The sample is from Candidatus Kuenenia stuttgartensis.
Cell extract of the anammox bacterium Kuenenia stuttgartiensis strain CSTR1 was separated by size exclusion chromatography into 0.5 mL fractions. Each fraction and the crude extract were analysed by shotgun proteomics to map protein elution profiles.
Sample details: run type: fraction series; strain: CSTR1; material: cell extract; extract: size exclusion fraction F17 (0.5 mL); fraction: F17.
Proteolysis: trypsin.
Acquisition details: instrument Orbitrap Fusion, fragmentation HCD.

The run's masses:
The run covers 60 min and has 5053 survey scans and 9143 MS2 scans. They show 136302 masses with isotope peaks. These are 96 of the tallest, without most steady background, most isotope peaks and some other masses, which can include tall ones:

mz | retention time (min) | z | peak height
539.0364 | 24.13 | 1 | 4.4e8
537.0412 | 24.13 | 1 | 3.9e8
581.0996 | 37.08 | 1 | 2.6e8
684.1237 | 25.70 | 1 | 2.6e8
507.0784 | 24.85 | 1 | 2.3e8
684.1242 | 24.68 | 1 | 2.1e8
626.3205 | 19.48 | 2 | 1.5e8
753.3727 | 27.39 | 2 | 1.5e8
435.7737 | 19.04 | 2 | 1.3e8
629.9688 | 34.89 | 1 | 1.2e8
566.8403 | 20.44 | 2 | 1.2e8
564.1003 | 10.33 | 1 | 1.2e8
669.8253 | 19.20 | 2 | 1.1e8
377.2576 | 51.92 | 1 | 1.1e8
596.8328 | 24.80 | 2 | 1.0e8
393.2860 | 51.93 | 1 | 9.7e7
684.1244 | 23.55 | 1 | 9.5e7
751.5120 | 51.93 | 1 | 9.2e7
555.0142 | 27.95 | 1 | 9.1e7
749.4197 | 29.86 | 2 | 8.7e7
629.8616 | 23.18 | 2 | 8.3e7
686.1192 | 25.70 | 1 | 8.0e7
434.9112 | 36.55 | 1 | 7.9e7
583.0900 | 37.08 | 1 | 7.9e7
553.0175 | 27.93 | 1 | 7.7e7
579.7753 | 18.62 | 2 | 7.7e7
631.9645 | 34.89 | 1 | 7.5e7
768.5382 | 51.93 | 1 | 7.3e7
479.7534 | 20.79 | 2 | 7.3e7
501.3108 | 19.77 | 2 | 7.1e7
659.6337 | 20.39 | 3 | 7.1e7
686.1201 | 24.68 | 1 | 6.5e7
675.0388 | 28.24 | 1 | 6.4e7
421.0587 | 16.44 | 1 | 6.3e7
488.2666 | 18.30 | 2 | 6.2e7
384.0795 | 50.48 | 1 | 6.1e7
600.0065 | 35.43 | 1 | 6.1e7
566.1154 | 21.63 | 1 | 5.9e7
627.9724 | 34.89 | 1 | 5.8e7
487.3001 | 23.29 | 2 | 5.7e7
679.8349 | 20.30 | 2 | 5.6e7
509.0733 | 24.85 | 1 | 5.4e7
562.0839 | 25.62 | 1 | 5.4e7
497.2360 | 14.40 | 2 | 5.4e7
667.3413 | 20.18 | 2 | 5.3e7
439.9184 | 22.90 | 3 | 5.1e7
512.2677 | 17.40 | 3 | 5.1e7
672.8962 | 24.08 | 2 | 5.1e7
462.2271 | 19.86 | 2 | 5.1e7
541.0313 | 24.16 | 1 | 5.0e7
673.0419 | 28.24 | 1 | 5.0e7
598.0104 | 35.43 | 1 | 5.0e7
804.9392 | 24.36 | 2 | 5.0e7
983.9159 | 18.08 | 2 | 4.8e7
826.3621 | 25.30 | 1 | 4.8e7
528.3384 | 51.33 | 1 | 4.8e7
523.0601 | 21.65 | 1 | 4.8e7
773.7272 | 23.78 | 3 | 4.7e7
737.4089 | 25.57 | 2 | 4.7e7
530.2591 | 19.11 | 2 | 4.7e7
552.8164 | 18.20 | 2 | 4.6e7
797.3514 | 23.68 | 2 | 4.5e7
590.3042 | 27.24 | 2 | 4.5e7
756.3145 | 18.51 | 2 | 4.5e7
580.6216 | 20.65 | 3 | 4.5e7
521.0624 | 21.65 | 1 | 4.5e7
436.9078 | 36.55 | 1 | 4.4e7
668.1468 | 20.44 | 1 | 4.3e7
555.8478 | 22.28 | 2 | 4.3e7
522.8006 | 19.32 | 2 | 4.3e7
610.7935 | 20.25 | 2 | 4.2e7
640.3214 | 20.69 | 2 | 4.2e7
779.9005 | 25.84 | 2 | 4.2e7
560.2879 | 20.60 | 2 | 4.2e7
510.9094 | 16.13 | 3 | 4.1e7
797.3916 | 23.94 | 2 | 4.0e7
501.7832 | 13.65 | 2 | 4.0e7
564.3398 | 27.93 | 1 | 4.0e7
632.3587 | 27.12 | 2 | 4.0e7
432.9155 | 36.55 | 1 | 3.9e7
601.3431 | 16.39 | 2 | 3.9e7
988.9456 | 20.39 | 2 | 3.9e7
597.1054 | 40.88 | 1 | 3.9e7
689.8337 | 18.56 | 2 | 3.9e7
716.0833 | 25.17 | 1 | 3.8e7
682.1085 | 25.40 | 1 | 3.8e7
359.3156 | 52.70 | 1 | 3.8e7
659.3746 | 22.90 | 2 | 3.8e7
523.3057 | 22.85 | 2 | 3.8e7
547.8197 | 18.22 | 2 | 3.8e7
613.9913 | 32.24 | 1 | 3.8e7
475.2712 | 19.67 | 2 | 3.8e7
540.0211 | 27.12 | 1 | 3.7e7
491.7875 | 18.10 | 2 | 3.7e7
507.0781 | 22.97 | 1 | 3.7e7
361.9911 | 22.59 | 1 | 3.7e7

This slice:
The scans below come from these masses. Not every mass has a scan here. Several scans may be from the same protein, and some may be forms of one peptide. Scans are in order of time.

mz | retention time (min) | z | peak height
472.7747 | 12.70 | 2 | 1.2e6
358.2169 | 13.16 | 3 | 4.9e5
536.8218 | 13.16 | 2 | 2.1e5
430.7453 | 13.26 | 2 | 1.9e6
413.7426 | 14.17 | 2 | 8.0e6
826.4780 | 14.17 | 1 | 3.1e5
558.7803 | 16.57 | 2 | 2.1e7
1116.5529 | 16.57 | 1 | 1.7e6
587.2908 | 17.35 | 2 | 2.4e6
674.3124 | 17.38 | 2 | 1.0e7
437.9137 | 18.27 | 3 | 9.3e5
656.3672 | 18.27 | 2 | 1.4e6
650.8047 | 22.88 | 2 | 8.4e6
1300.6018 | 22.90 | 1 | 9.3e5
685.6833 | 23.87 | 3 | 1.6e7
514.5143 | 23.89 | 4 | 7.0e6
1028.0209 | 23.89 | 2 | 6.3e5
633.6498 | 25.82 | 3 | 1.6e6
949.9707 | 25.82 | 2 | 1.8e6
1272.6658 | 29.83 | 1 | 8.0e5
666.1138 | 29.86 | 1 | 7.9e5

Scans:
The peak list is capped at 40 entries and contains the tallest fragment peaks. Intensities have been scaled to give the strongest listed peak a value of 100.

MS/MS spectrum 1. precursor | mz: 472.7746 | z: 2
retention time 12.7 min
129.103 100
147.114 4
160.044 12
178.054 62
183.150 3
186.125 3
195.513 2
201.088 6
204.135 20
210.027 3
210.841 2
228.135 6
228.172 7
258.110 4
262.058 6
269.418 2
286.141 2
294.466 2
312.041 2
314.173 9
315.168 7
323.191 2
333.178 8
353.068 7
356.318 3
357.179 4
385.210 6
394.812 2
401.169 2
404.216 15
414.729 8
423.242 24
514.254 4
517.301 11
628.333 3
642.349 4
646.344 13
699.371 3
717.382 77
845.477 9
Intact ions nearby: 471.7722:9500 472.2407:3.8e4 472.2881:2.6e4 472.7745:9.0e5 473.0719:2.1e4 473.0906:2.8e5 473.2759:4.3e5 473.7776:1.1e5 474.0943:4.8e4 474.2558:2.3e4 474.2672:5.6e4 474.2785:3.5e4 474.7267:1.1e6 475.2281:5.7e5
Interpretation: VKAEIAEGK
Assignment confidence: 0.99
From: peptidylprolyl isomerase (surA, Q1PW67, Kuenenia stuttgartiensis)
Peak annotations: y(1) (147.114); y(2) (204.135); y(3) (333.178); y(4) (404.216); y(5) (517.301); y(6) (646.344); y(7) (717.382); y(8) (845.477); y(8)^2 (423.242); b(2) (228.172); y(1)-H2O (129.103); y(2)-H2O (186.125); y(3)-H2O (315.168); y(6)-H2O (628.333); y(7)-H2O (699.371); y(8)-NH3^2 (414.729); int. AE (201.088); int. AEG (258.110); int. AEI (314.173); int. AEIA (385.210)

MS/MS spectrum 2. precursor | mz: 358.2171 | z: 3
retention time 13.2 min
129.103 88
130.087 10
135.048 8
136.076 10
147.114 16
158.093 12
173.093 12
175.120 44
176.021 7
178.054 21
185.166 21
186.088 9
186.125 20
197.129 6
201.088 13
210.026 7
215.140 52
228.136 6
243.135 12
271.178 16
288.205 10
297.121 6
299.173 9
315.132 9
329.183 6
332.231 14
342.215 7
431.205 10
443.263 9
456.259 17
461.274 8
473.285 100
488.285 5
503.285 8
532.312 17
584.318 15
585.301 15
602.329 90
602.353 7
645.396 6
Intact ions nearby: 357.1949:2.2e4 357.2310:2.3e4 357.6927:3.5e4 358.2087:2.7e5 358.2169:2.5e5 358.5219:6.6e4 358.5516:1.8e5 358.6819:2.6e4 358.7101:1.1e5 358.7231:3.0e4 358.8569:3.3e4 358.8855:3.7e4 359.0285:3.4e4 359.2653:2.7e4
Compared with scan 1, this peptide measures about 128.09 Da heavier. The peaks in common include scan 1's y(1). Shifted by that mass: that scan's y(2) to 332.231 (y(3) here), y(3) to 461.274 (y(4) here), y(4) to 532.312 (y(5) here), y(5) to 645.396 (y(6) here).
Interpretation: VKAEIAEGKK
Assignment confidence: 0.90
From: peptidylprolyl isomerase (surA, Q1PW67, Kuenenia stuttgartiensis)
Peak annotations: y(1) (147.114); y(3) (332.231); y(4) (461.274); y(5) (532.312); y(6) (645.396); y(1)-H2O (129.103); y(1)-NH3 (130.087); y(4)-H2O (443.263)

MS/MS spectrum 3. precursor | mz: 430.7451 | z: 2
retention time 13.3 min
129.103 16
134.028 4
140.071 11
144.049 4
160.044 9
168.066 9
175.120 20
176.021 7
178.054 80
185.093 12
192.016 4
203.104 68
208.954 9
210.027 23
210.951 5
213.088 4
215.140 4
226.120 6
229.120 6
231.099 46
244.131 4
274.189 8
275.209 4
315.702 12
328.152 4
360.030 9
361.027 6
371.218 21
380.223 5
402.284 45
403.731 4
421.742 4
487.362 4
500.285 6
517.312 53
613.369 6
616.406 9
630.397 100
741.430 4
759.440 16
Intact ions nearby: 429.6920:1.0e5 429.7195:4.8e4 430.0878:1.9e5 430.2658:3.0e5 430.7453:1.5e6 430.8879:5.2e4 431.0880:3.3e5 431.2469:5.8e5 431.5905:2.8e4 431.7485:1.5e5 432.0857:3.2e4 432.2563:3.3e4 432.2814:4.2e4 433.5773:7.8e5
Interpretation: TELDKVR
Assignment confidence: 0.99
From: peptidylprolyl isomerase (surA, Q1PW67, Kuenenia stuttgartiensis)
Peak annotations: y(1) (175.120); y(2) (274.189); y(3) (402.284); y(4) (517.312); y(5) (630.397); y(5)^2 (315.702); y(6) (759.440); y(6)^2 (380.223); b(2) (231.099); y(4)-NH3 (500.285); y(5)-NH3 (613.369); y(6)-H2O (741.430); y(6)-H2O^2 (371.218); b(2)-H2O (213.088); a(2) (203.104); p-H2O^2 (421.742); int. LD (229.120); int. DK (244.131)

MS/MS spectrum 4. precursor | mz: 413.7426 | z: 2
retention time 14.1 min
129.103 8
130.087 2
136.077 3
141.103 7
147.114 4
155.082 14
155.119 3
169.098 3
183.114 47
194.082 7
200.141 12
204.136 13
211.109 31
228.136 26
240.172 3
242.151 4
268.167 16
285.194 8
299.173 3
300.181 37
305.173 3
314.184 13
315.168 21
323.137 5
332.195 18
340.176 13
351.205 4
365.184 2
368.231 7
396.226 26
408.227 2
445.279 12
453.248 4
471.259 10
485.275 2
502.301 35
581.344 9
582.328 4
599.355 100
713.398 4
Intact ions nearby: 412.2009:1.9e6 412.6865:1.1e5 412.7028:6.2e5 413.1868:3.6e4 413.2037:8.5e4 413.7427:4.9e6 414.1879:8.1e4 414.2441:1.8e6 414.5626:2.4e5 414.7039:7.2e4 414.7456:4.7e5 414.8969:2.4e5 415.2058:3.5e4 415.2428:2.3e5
Interpretation: LNPGLQGK
Assignment confidence: 0.99
From: peptidylprolyl isomerase (surA, Q1PW67, Kuenenia stuttgartiensis)
Peak annotations: y(1) (147.114); y(2) (204.136); y(3) (332.195); y(4) (445.279); y(5) (502.301); y(6) (599.355); y(6)^2 (300.181); y(7) (713.398); b(2) (228.136); y(1)-H2O (129.103); y(1)-NH3 (130.087); y(3)-H2O (314.184); y(3)-NH3 (315.168); y(5)-NH3 (485.275); y(6)-NH3 (582.328); b(2)-NH3 (211.109); b(4)-NH3 (365.184); a(2) (200.141); int. PG (155.082); int. LQ (242.151); int. PGL (268.167); int. GLQ (299.173); int. PGLQ (396.226); int. PGLQG (453.248)

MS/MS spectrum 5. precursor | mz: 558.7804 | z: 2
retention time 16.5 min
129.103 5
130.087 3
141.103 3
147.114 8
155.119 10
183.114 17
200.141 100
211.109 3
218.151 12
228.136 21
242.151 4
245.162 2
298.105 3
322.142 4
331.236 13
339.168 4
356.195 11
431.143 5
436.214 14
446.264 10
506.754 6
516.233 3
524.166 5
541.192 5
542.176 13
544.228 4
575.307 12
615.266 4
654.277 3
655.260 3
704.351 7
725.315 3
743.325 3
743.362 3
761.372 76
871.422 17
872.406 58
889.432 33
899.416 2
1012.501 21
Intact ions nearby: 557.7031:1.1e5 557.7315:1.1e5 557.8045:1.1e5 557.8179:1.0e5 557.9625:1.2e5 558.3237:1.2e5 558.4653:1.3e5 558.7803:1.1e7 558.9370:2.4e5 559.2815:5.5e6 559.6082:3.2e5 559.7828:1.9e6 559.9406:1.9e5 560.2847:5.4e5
Interpretation: NLQGEEDLAK
Assignment confidence: 0.99
From: peptidylprolyl isomerase (surA, Q1PW67, Kuenenia stuttgartiensis)
Peak annotations: y(1) (147.114); y(2) (218.151); y(3) (331.236); y(4) (446.264); y(5) (575.307); y(6) (704.351); y(7) (761.372); y(8) (889.432); b(2) (228.136); b(3) (356.195); b(8) (899.416); y(1)-H2O (129.103); y(1)-NH3 (130.087); y(7)-H2O (743.362); y(8)-H2O (871.422); y(8)-NH3 (872.406); y(8)-H2O^2 (436.214); b(2)-NH3 (211.109); b(3)-NH3 (339.168); b(6)-NH3 (654.277); a(2) (200.141); int. LQ (242.151); int. GEED (431.143)

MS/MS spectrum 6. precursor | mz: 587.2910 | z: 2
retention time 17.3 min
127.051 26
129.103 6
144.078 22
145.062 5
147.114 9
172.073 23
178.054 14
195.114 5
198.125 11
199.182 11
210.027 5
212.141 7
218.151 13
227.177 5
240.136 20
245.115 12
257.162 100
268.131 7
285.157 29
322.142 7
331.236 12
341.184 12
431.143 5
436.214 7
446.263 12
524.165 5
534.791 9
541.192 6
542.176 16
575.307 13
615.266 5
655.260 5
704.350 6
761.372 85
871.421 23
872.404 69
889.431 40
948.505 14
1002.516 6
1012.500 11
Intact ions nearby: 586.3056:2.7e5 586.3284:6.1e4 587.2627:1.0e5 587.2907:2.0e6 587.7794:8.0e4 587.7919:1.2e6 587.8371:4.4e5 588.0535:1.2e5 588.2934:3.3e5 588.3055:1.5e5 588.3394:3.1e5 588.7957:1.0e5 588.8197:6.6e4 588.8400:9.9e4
Against scan 5, the neutral mass is about 57.02 Da heavier. Shared peaks include that scan's y(1), y(2), y(3), y(4), y(5), y(6), y(7) and y(8). Shifted by that mass: scan 5's b(2) to 285.157.
Interpretation: (cam)-NLQGEEDLAK
Assignment confidence: 0.85
From: peptidylprolyl isomerase (surA, Q1PW67, Kuenenia stuttgartiensis)
Peak annotations: y(1) (147.114); y(2) (218.151); y(3) (331.236); y(4) (446.263); y(5) (575.307); y(6) (704.350); y(7) (761.372); y(8) (889.431); y(9) (1002.516); b(1) (172.073); b(2) (285.157); y(1)-H2O (129.103); y(8)-H2O (871.421); y(8)-NH3 (872.404); y(8)-H2O^2 (436.214); b(2)-NH3 (268.131); a(1) (144.078); a(2) (257.162); int. GEED (431.143)

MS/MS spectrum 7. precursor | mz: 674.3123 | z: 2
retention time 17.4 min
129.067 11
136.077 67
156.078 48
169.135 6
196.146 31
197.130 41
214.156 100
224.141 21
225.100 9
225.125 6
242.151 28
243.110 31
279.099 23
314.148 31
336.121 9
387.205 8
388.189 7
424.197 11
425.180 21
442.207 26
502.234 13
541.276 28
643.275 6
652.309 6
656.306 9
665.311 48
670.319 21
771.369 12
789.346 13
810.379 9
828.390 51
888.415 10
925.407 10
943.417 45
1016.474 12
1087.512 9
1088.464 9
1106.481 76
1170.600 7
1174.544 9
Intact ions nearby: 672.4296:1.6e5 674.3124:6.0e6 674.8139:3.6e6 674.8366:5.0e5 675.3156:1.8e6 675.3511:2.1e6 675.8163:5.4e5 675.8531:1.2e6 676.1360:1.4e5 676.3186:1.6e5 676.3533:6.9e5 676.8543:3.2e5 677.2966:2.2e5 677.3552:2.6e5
Interpretation: QIYDGTEVQASH
Assignment confidence: 0.99
From: peptidylprolyl isomerase (surA, Q1PW67, Kuenenia stuttgartiensis)
Peak annotations: y(1) (156.078); y(2) (243.110); y(3) (314.148); y(4) (442.207); y(5) (541.276); y(6) (670.319); y(7) (771.369); y(8) (828.390); y(9) (943.417); y(10) (1106.481); b(2) (242.151); y(2)-H2O (225.100); y(4)-H2O (424.197); y(4)-NH3 (425.180); y(6)-H2O (652.309); y(8)-H2O (810.379); y(9)-H2O (925.407); y(10)-H2O (1088.464); b(2)-H2O (224.141); b(2)-NH3 (225.125); b(3)-H2O (387.205); b(3)-NH3 (388.189); b(4)-H2O (502.234); b(7)-H2O (789.346); b(8)-H2O (888.415); b(9)-H2O (1016.474); b(10)-H2O (1087.512); b(11)-H2O (1174.544); a(2) (214.156); p-H2O^2 (665.311); int. YD (279.099); int. YDG (336.121); immonium Y (136.077)

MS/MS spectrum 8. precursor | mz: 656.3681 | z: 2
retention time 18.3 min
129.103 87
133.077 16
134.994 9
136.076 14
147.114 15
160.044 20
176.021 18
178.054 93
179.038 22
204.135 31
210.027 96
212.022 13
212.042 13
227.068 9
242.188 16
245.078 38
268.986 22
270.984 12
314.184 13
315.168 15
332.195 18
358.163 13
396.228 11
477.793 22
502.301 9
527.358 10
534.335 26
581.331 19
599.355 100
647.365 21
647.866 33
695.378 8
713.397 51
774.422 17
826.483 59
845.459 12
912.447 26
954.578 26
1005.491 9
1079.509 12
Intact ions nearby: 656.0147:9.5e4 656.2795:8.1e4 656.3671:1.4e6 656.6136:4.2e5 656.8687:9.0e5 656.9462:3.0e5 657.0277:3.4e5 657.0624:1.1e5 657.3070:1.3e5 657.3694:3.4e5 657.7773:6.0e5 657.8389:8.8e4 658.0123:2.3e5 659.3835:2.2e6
Relative to scan 4, the neutral mass is about 485.25 Da heavier. The peaks in common include that scan's y(1), y(2), y(3), y(5), y(6) and y(7).
Interpretation: EDIKLNPGLQGK
Assignment confidence: 0.99
From: peptidylprolyl isomerase (surA, Q1PW67, Kuenenia stuttgartiensis)
Peak annotations: y(1) (147.114); y(2) (204.135); y(3) (332.195); y(5) (502.301); y(6) (599.355); y(7) (713.397); y(8) (826.483); y(9) (954.578); y(9)^2 (477.793); y(10)^2 (534.335); b(2) (245.078); b(3) (358.163); y(1)-H2O (129.103); y(3)-H2O (314.184); y(3)-NH3 (315.168); b(2)-H2O (227.068); b(5)-H2O (581.331); b(6)-H2O (695.378); p-H2O^2 (647.365); int. IK (242.188); int. PGLQ (396.228); p-H2O^2 iso1 (647.866)
Likely also present: AAQC(cam)GC(cam)GGAEC(cam)ASC(cam)GPILK (3+), giving y(5) (527.358); y(7) (774.422); y(8) (845.459); y(9) (1005.491)

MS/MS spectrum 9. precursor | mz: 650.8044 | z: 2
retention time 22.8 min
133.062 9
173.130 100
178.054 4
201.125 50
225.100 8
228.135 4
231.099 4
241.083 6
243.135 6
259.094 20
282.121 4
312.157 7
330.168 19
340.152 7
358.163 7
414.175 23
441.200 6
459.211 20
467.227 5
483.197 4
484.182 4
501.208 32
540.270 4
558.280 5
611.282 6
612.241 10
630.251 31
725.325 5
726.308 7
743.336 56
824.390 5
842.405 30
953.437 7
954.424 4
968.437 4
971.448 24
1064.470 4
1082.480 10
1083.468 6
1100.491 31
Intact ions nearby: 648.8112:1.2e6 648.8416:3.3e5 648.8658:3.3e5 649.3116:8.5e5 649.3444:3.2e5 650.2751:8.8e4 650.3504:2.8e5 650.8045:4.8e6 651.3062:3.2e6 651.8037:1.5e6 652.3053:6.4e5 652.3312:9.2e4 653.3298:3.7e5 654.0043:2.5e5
Interpretation: SLEEVLESHGSN
Assignment confidence: 0.99
From: peptidylprolyl isomerase (surA, Q1PW67, Kuenenia stuttgartiensis)
Peak annotations: y(1) (133.062); y(4) (414.175); y(5) (501.208); y(6) (630.251); y(7) (743.336); y(8) (842.405); y(9) (971.448); y(10) (1100.491); b(2) (201.125); b(3) (330.168); b(4) (459.211); b(5) (558.280); y(5)-H2O (483.197); y(5)-NH3 (484.182); y(6)-H2O (612.241); y(7)-H2O (725.325); y(7)-NH3 (726.308); y(8)-H2O (824.390); y(9)-H2O (953.437); y(9)-NH3 (954.424); y(10)-H2O (1082.480); y(10)-NH3 (1083.468); b(3)-H2O (312.157); b(4)-H2O (441.200); b(5)-H2O (540.270); a(2) (173.130); int. SH (225.100); int. EE-CO (231.099); int. EE-H2O (241.083); int. LE (243.135); int. EE (259.094); int. SHG (282.121); int. EEV-H2O (340.152); int. EEV (358.163); int. LESH (467.227)

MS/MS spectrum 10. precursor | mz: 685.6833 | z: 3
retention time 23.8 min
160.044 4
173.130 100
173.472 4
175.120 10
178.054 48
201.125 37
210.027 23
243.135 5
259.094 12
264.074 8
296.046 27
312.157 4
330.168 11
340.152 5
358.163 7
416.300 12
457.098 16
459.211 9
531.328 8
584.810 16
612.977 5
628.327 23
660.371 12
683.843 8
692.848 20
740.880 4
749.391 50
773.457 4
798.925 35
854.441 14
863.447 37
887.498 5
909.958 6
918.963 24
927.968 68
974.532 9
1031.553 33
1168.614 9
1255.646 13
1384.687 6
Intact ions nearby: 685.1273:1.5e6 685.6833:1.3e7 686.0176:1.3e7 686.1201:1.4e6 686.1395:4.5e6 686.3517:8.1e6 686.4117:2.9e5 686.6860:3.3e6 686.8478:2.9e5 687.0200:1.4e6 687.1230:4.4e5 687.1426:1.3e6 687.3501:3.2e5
Against scan 9, the neutral mass is about 754.43 Da heavier. Recurring here: that scan's b(2), b(3) and b(4). Shifted by that mass: that scan's y(1) to 887.498 (y(7) here), y(4) to 1168.614 (y(10) here), y(5) to 1255.646 (y(11) here), y(6) to 1384.687 (y(12) here).
Interpretation: SLEEVLESHGSNIEDLKR
Assignment confidence: 0.99
From: peptidylprolyl isomerase (surA, Q1PW67, Kuenenia stuttgartiensis)
Peak annotations: y(1) (175.120); y(3) (416.300); y(4) (531.328); y(5) (660.371); y(6) (773.457); y(7) (887.498); y(8) (974.532); y(9) (1031.553); y(10) (1168.614); y(10)^2 (584.810); y(11) (1255.646); y(11)^2 (628.327); y(12) (1384.687); y(12)^2 (692.848); y(13)^2 (749.391); y(14)^2 (798.925); y(15)^2 (863.447); y(16)^2 (927.968); b(2) (201.125); b(3) (330.168); b(4) (459.211); y(12)-H2O^2 (683.843); y(13)-NH3^2 (740.880); y(15)-H2O^2 (854.441); y(16)-H2O^2 (918.963); b(3)-H2O (312.157); a(2) (173.130); int. LE (243.135); int. EE (259.094); int. EEV-H2O (340.152); int. EEV (358.163)

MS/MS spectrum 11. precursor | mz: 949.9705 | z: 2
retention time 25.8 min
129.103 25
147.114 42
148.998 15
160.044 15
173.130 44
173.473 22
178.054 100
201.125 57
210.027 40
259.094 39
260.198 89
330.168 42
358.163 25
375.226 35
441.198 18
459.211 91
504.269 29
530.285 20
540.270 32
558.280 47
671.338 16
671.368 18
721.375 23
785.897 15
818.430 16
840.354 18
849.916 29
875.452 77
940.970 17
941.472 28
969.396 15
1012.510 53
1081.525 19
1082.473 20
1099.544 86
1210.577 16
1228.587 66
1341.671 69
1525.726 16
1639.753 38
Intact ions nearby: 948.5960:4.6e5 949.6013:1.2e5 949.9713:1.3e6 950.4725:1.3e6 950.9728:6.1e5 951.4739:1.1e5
Relative to scan 10, this peptide measures about 156.10 Da lighter. The peaks in common include that scan's b(2), b(3) and b(4). Moved by the same mass: that scan's y(3) to 260.198 (y(2) here), y(4) to 375.226 (y(3) here), y(5) to 504.269 (y(4) here), y(8) to 818.430 (y(7) here), y(9) to 875.452 (y(8) here).
Interpretation: SLEEVLESHGSNIEDLK
Assignment confidence: 0.99
From: peptidylprolyl isomerase (surA, Q1PW67, Kuenenia stuttgartiensis)
Peak annotations: y(1) (147.114); y(2) (260.198); y(3) (375.226); y(4) (504.269); y(7) (818.430); y(8) (875.452); y(9) (1012.510); y(10) (1099.544); y(11) (1228.587); y(12) (1341.671); y(12)^2 (671.338); y(15)^2 (849.916); b(2) (201.125); b(3) (330.168); b(4) (459.211); b(5) (558.280); b(6) (671.368); b(10) (1081.525); b(15) (1639.753); y(1)-H2O (129.103); y(11)-H2O (1210.577); b(4)-H2O (441.198); b(5)-H2O (540.270); a(2) (173.130); a(5) (530.285); p-H2O^2 (940.970); int. EE (259.094); int. EEV (358.163); p-H2O^2 iso1 (941.472)

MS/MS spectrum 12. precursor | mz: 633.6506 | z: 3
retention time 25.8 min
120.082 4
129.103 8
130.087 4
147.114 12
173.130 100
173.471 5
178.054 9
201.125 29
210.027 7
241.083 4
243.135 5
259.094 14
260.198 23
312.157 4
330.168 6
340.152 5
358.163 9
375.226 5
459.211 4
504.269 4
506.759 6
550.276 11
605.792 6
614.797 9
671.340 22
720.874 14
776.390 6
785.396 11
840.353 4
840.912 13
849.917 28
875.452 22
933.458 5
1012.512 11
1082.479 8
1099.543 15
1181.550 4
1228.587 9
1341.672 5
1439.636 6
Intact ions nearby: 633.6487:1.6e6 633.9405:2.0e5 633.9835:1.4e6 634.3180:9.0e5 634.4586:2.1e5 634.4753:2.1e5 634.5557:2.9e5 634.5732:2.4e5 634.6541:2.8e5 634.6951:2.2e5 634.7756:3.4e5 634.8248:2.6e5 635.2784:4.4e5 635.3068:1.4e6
The same neutral mass as scan 11, at another charge and at about the same time. The peaks in common include scan 11's y(4), y(8), y(9), y(10), y(11), y(12), y(12)^2 and y(15)^2.
Interpretation: SLEEVLESHGSNIEDLK
Assignment confidence: 0.99
From: peptidylprolyl isomerase (surA, Q1PW67, Kuenenia stuttgartiensis)
Peak annotations: y(1) (147.114); y(2) (260.198); y(3) (375.226); y(4) (504.269); y(8) (875.452); y(9) (1012.512); y(9)^2 (506.759); y(10) (1099.543); y(10)^2 (550.276); y(11) (1228.587); y(11)^2 (614.797); y(12) (1341.672); y(12)^2 (671.340); y(13)^2 (720.874); y(14)^2 (785.396); y(15)^2 (849.917); b(2) (201.125); b(3) (330.168); b(4) (459.211); y(1)-H2O (129.103); y(1)-NH3 (130.087); y(11)-H2O^2 (605.792); y(14)-H2O^2 (776.390); y(15)-H2O^2 (840.912); b(3)-H2O (312.157); a(2) (173.130); int. EE-H2O (241.083); int. LE (243.135); int. EE (259.094); int. EEV-H2O (340.152); int. EEV (358.163)

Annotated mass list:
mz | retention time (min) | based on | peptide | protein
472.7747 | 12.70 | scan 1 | VKAEIAEGK | surA
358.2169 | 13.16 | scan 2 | VKAEIAEGKK | surA
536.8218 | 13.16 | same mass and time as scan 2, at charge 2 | VKAEIAEGKK | surA
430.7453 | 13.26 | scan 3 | TELDKVR | surA
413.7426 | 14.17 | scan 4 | LNPGLQGK | surA
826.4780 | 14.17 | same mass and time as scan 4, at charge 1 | LNPGLQGK | surA
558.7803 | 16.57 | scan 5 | NLQGEEDLAK | surA
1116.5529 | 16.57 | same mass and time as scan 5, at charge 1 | NLQGEEDLAK | surA
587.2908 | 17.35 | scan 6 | (cam)-NLQGEEDLAK | surA
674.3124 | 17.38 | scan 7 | QIYDGTEVQASH | surA
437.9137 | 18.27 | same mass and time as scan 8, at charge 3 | EDIKLNPGLQGK | surA
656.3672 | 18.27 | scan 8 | EDIKLNPGLQGK | surA
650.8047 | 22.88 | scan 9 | SLEEVLESHGSN | surA
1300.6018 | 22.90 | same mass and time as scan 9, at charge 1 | SLEEVLESHGSN | surA
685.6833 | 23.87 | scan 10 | SLEEVLESHGSNIEDLKR | surA
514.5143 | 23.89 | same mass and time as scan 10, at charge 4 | SLEEVLESHGSNIEDLKR | surA
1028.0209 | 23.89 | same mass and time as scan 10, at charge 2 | SLEEVLESHGSNIEDLKR | surA
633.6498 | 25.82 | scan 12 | SLEEVLESHGSNIEDLK | surA
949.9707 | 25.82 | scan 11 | SLEEVLESHGSNIEDLK | surA
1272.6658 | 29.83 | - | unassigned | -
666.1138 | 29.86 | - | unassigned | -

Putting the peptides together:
- Scans 1, 2, 3, 4, 5, 6, 7, 8, 9, 10, 11 and 12: 10 peptides of peptidylprolyl isomerase (surA, Q1PW67, Kuenenia stuttgartiensis). These scans cover residues 119-155, 185-196, 203-212 and 220-229 of its 333 residues.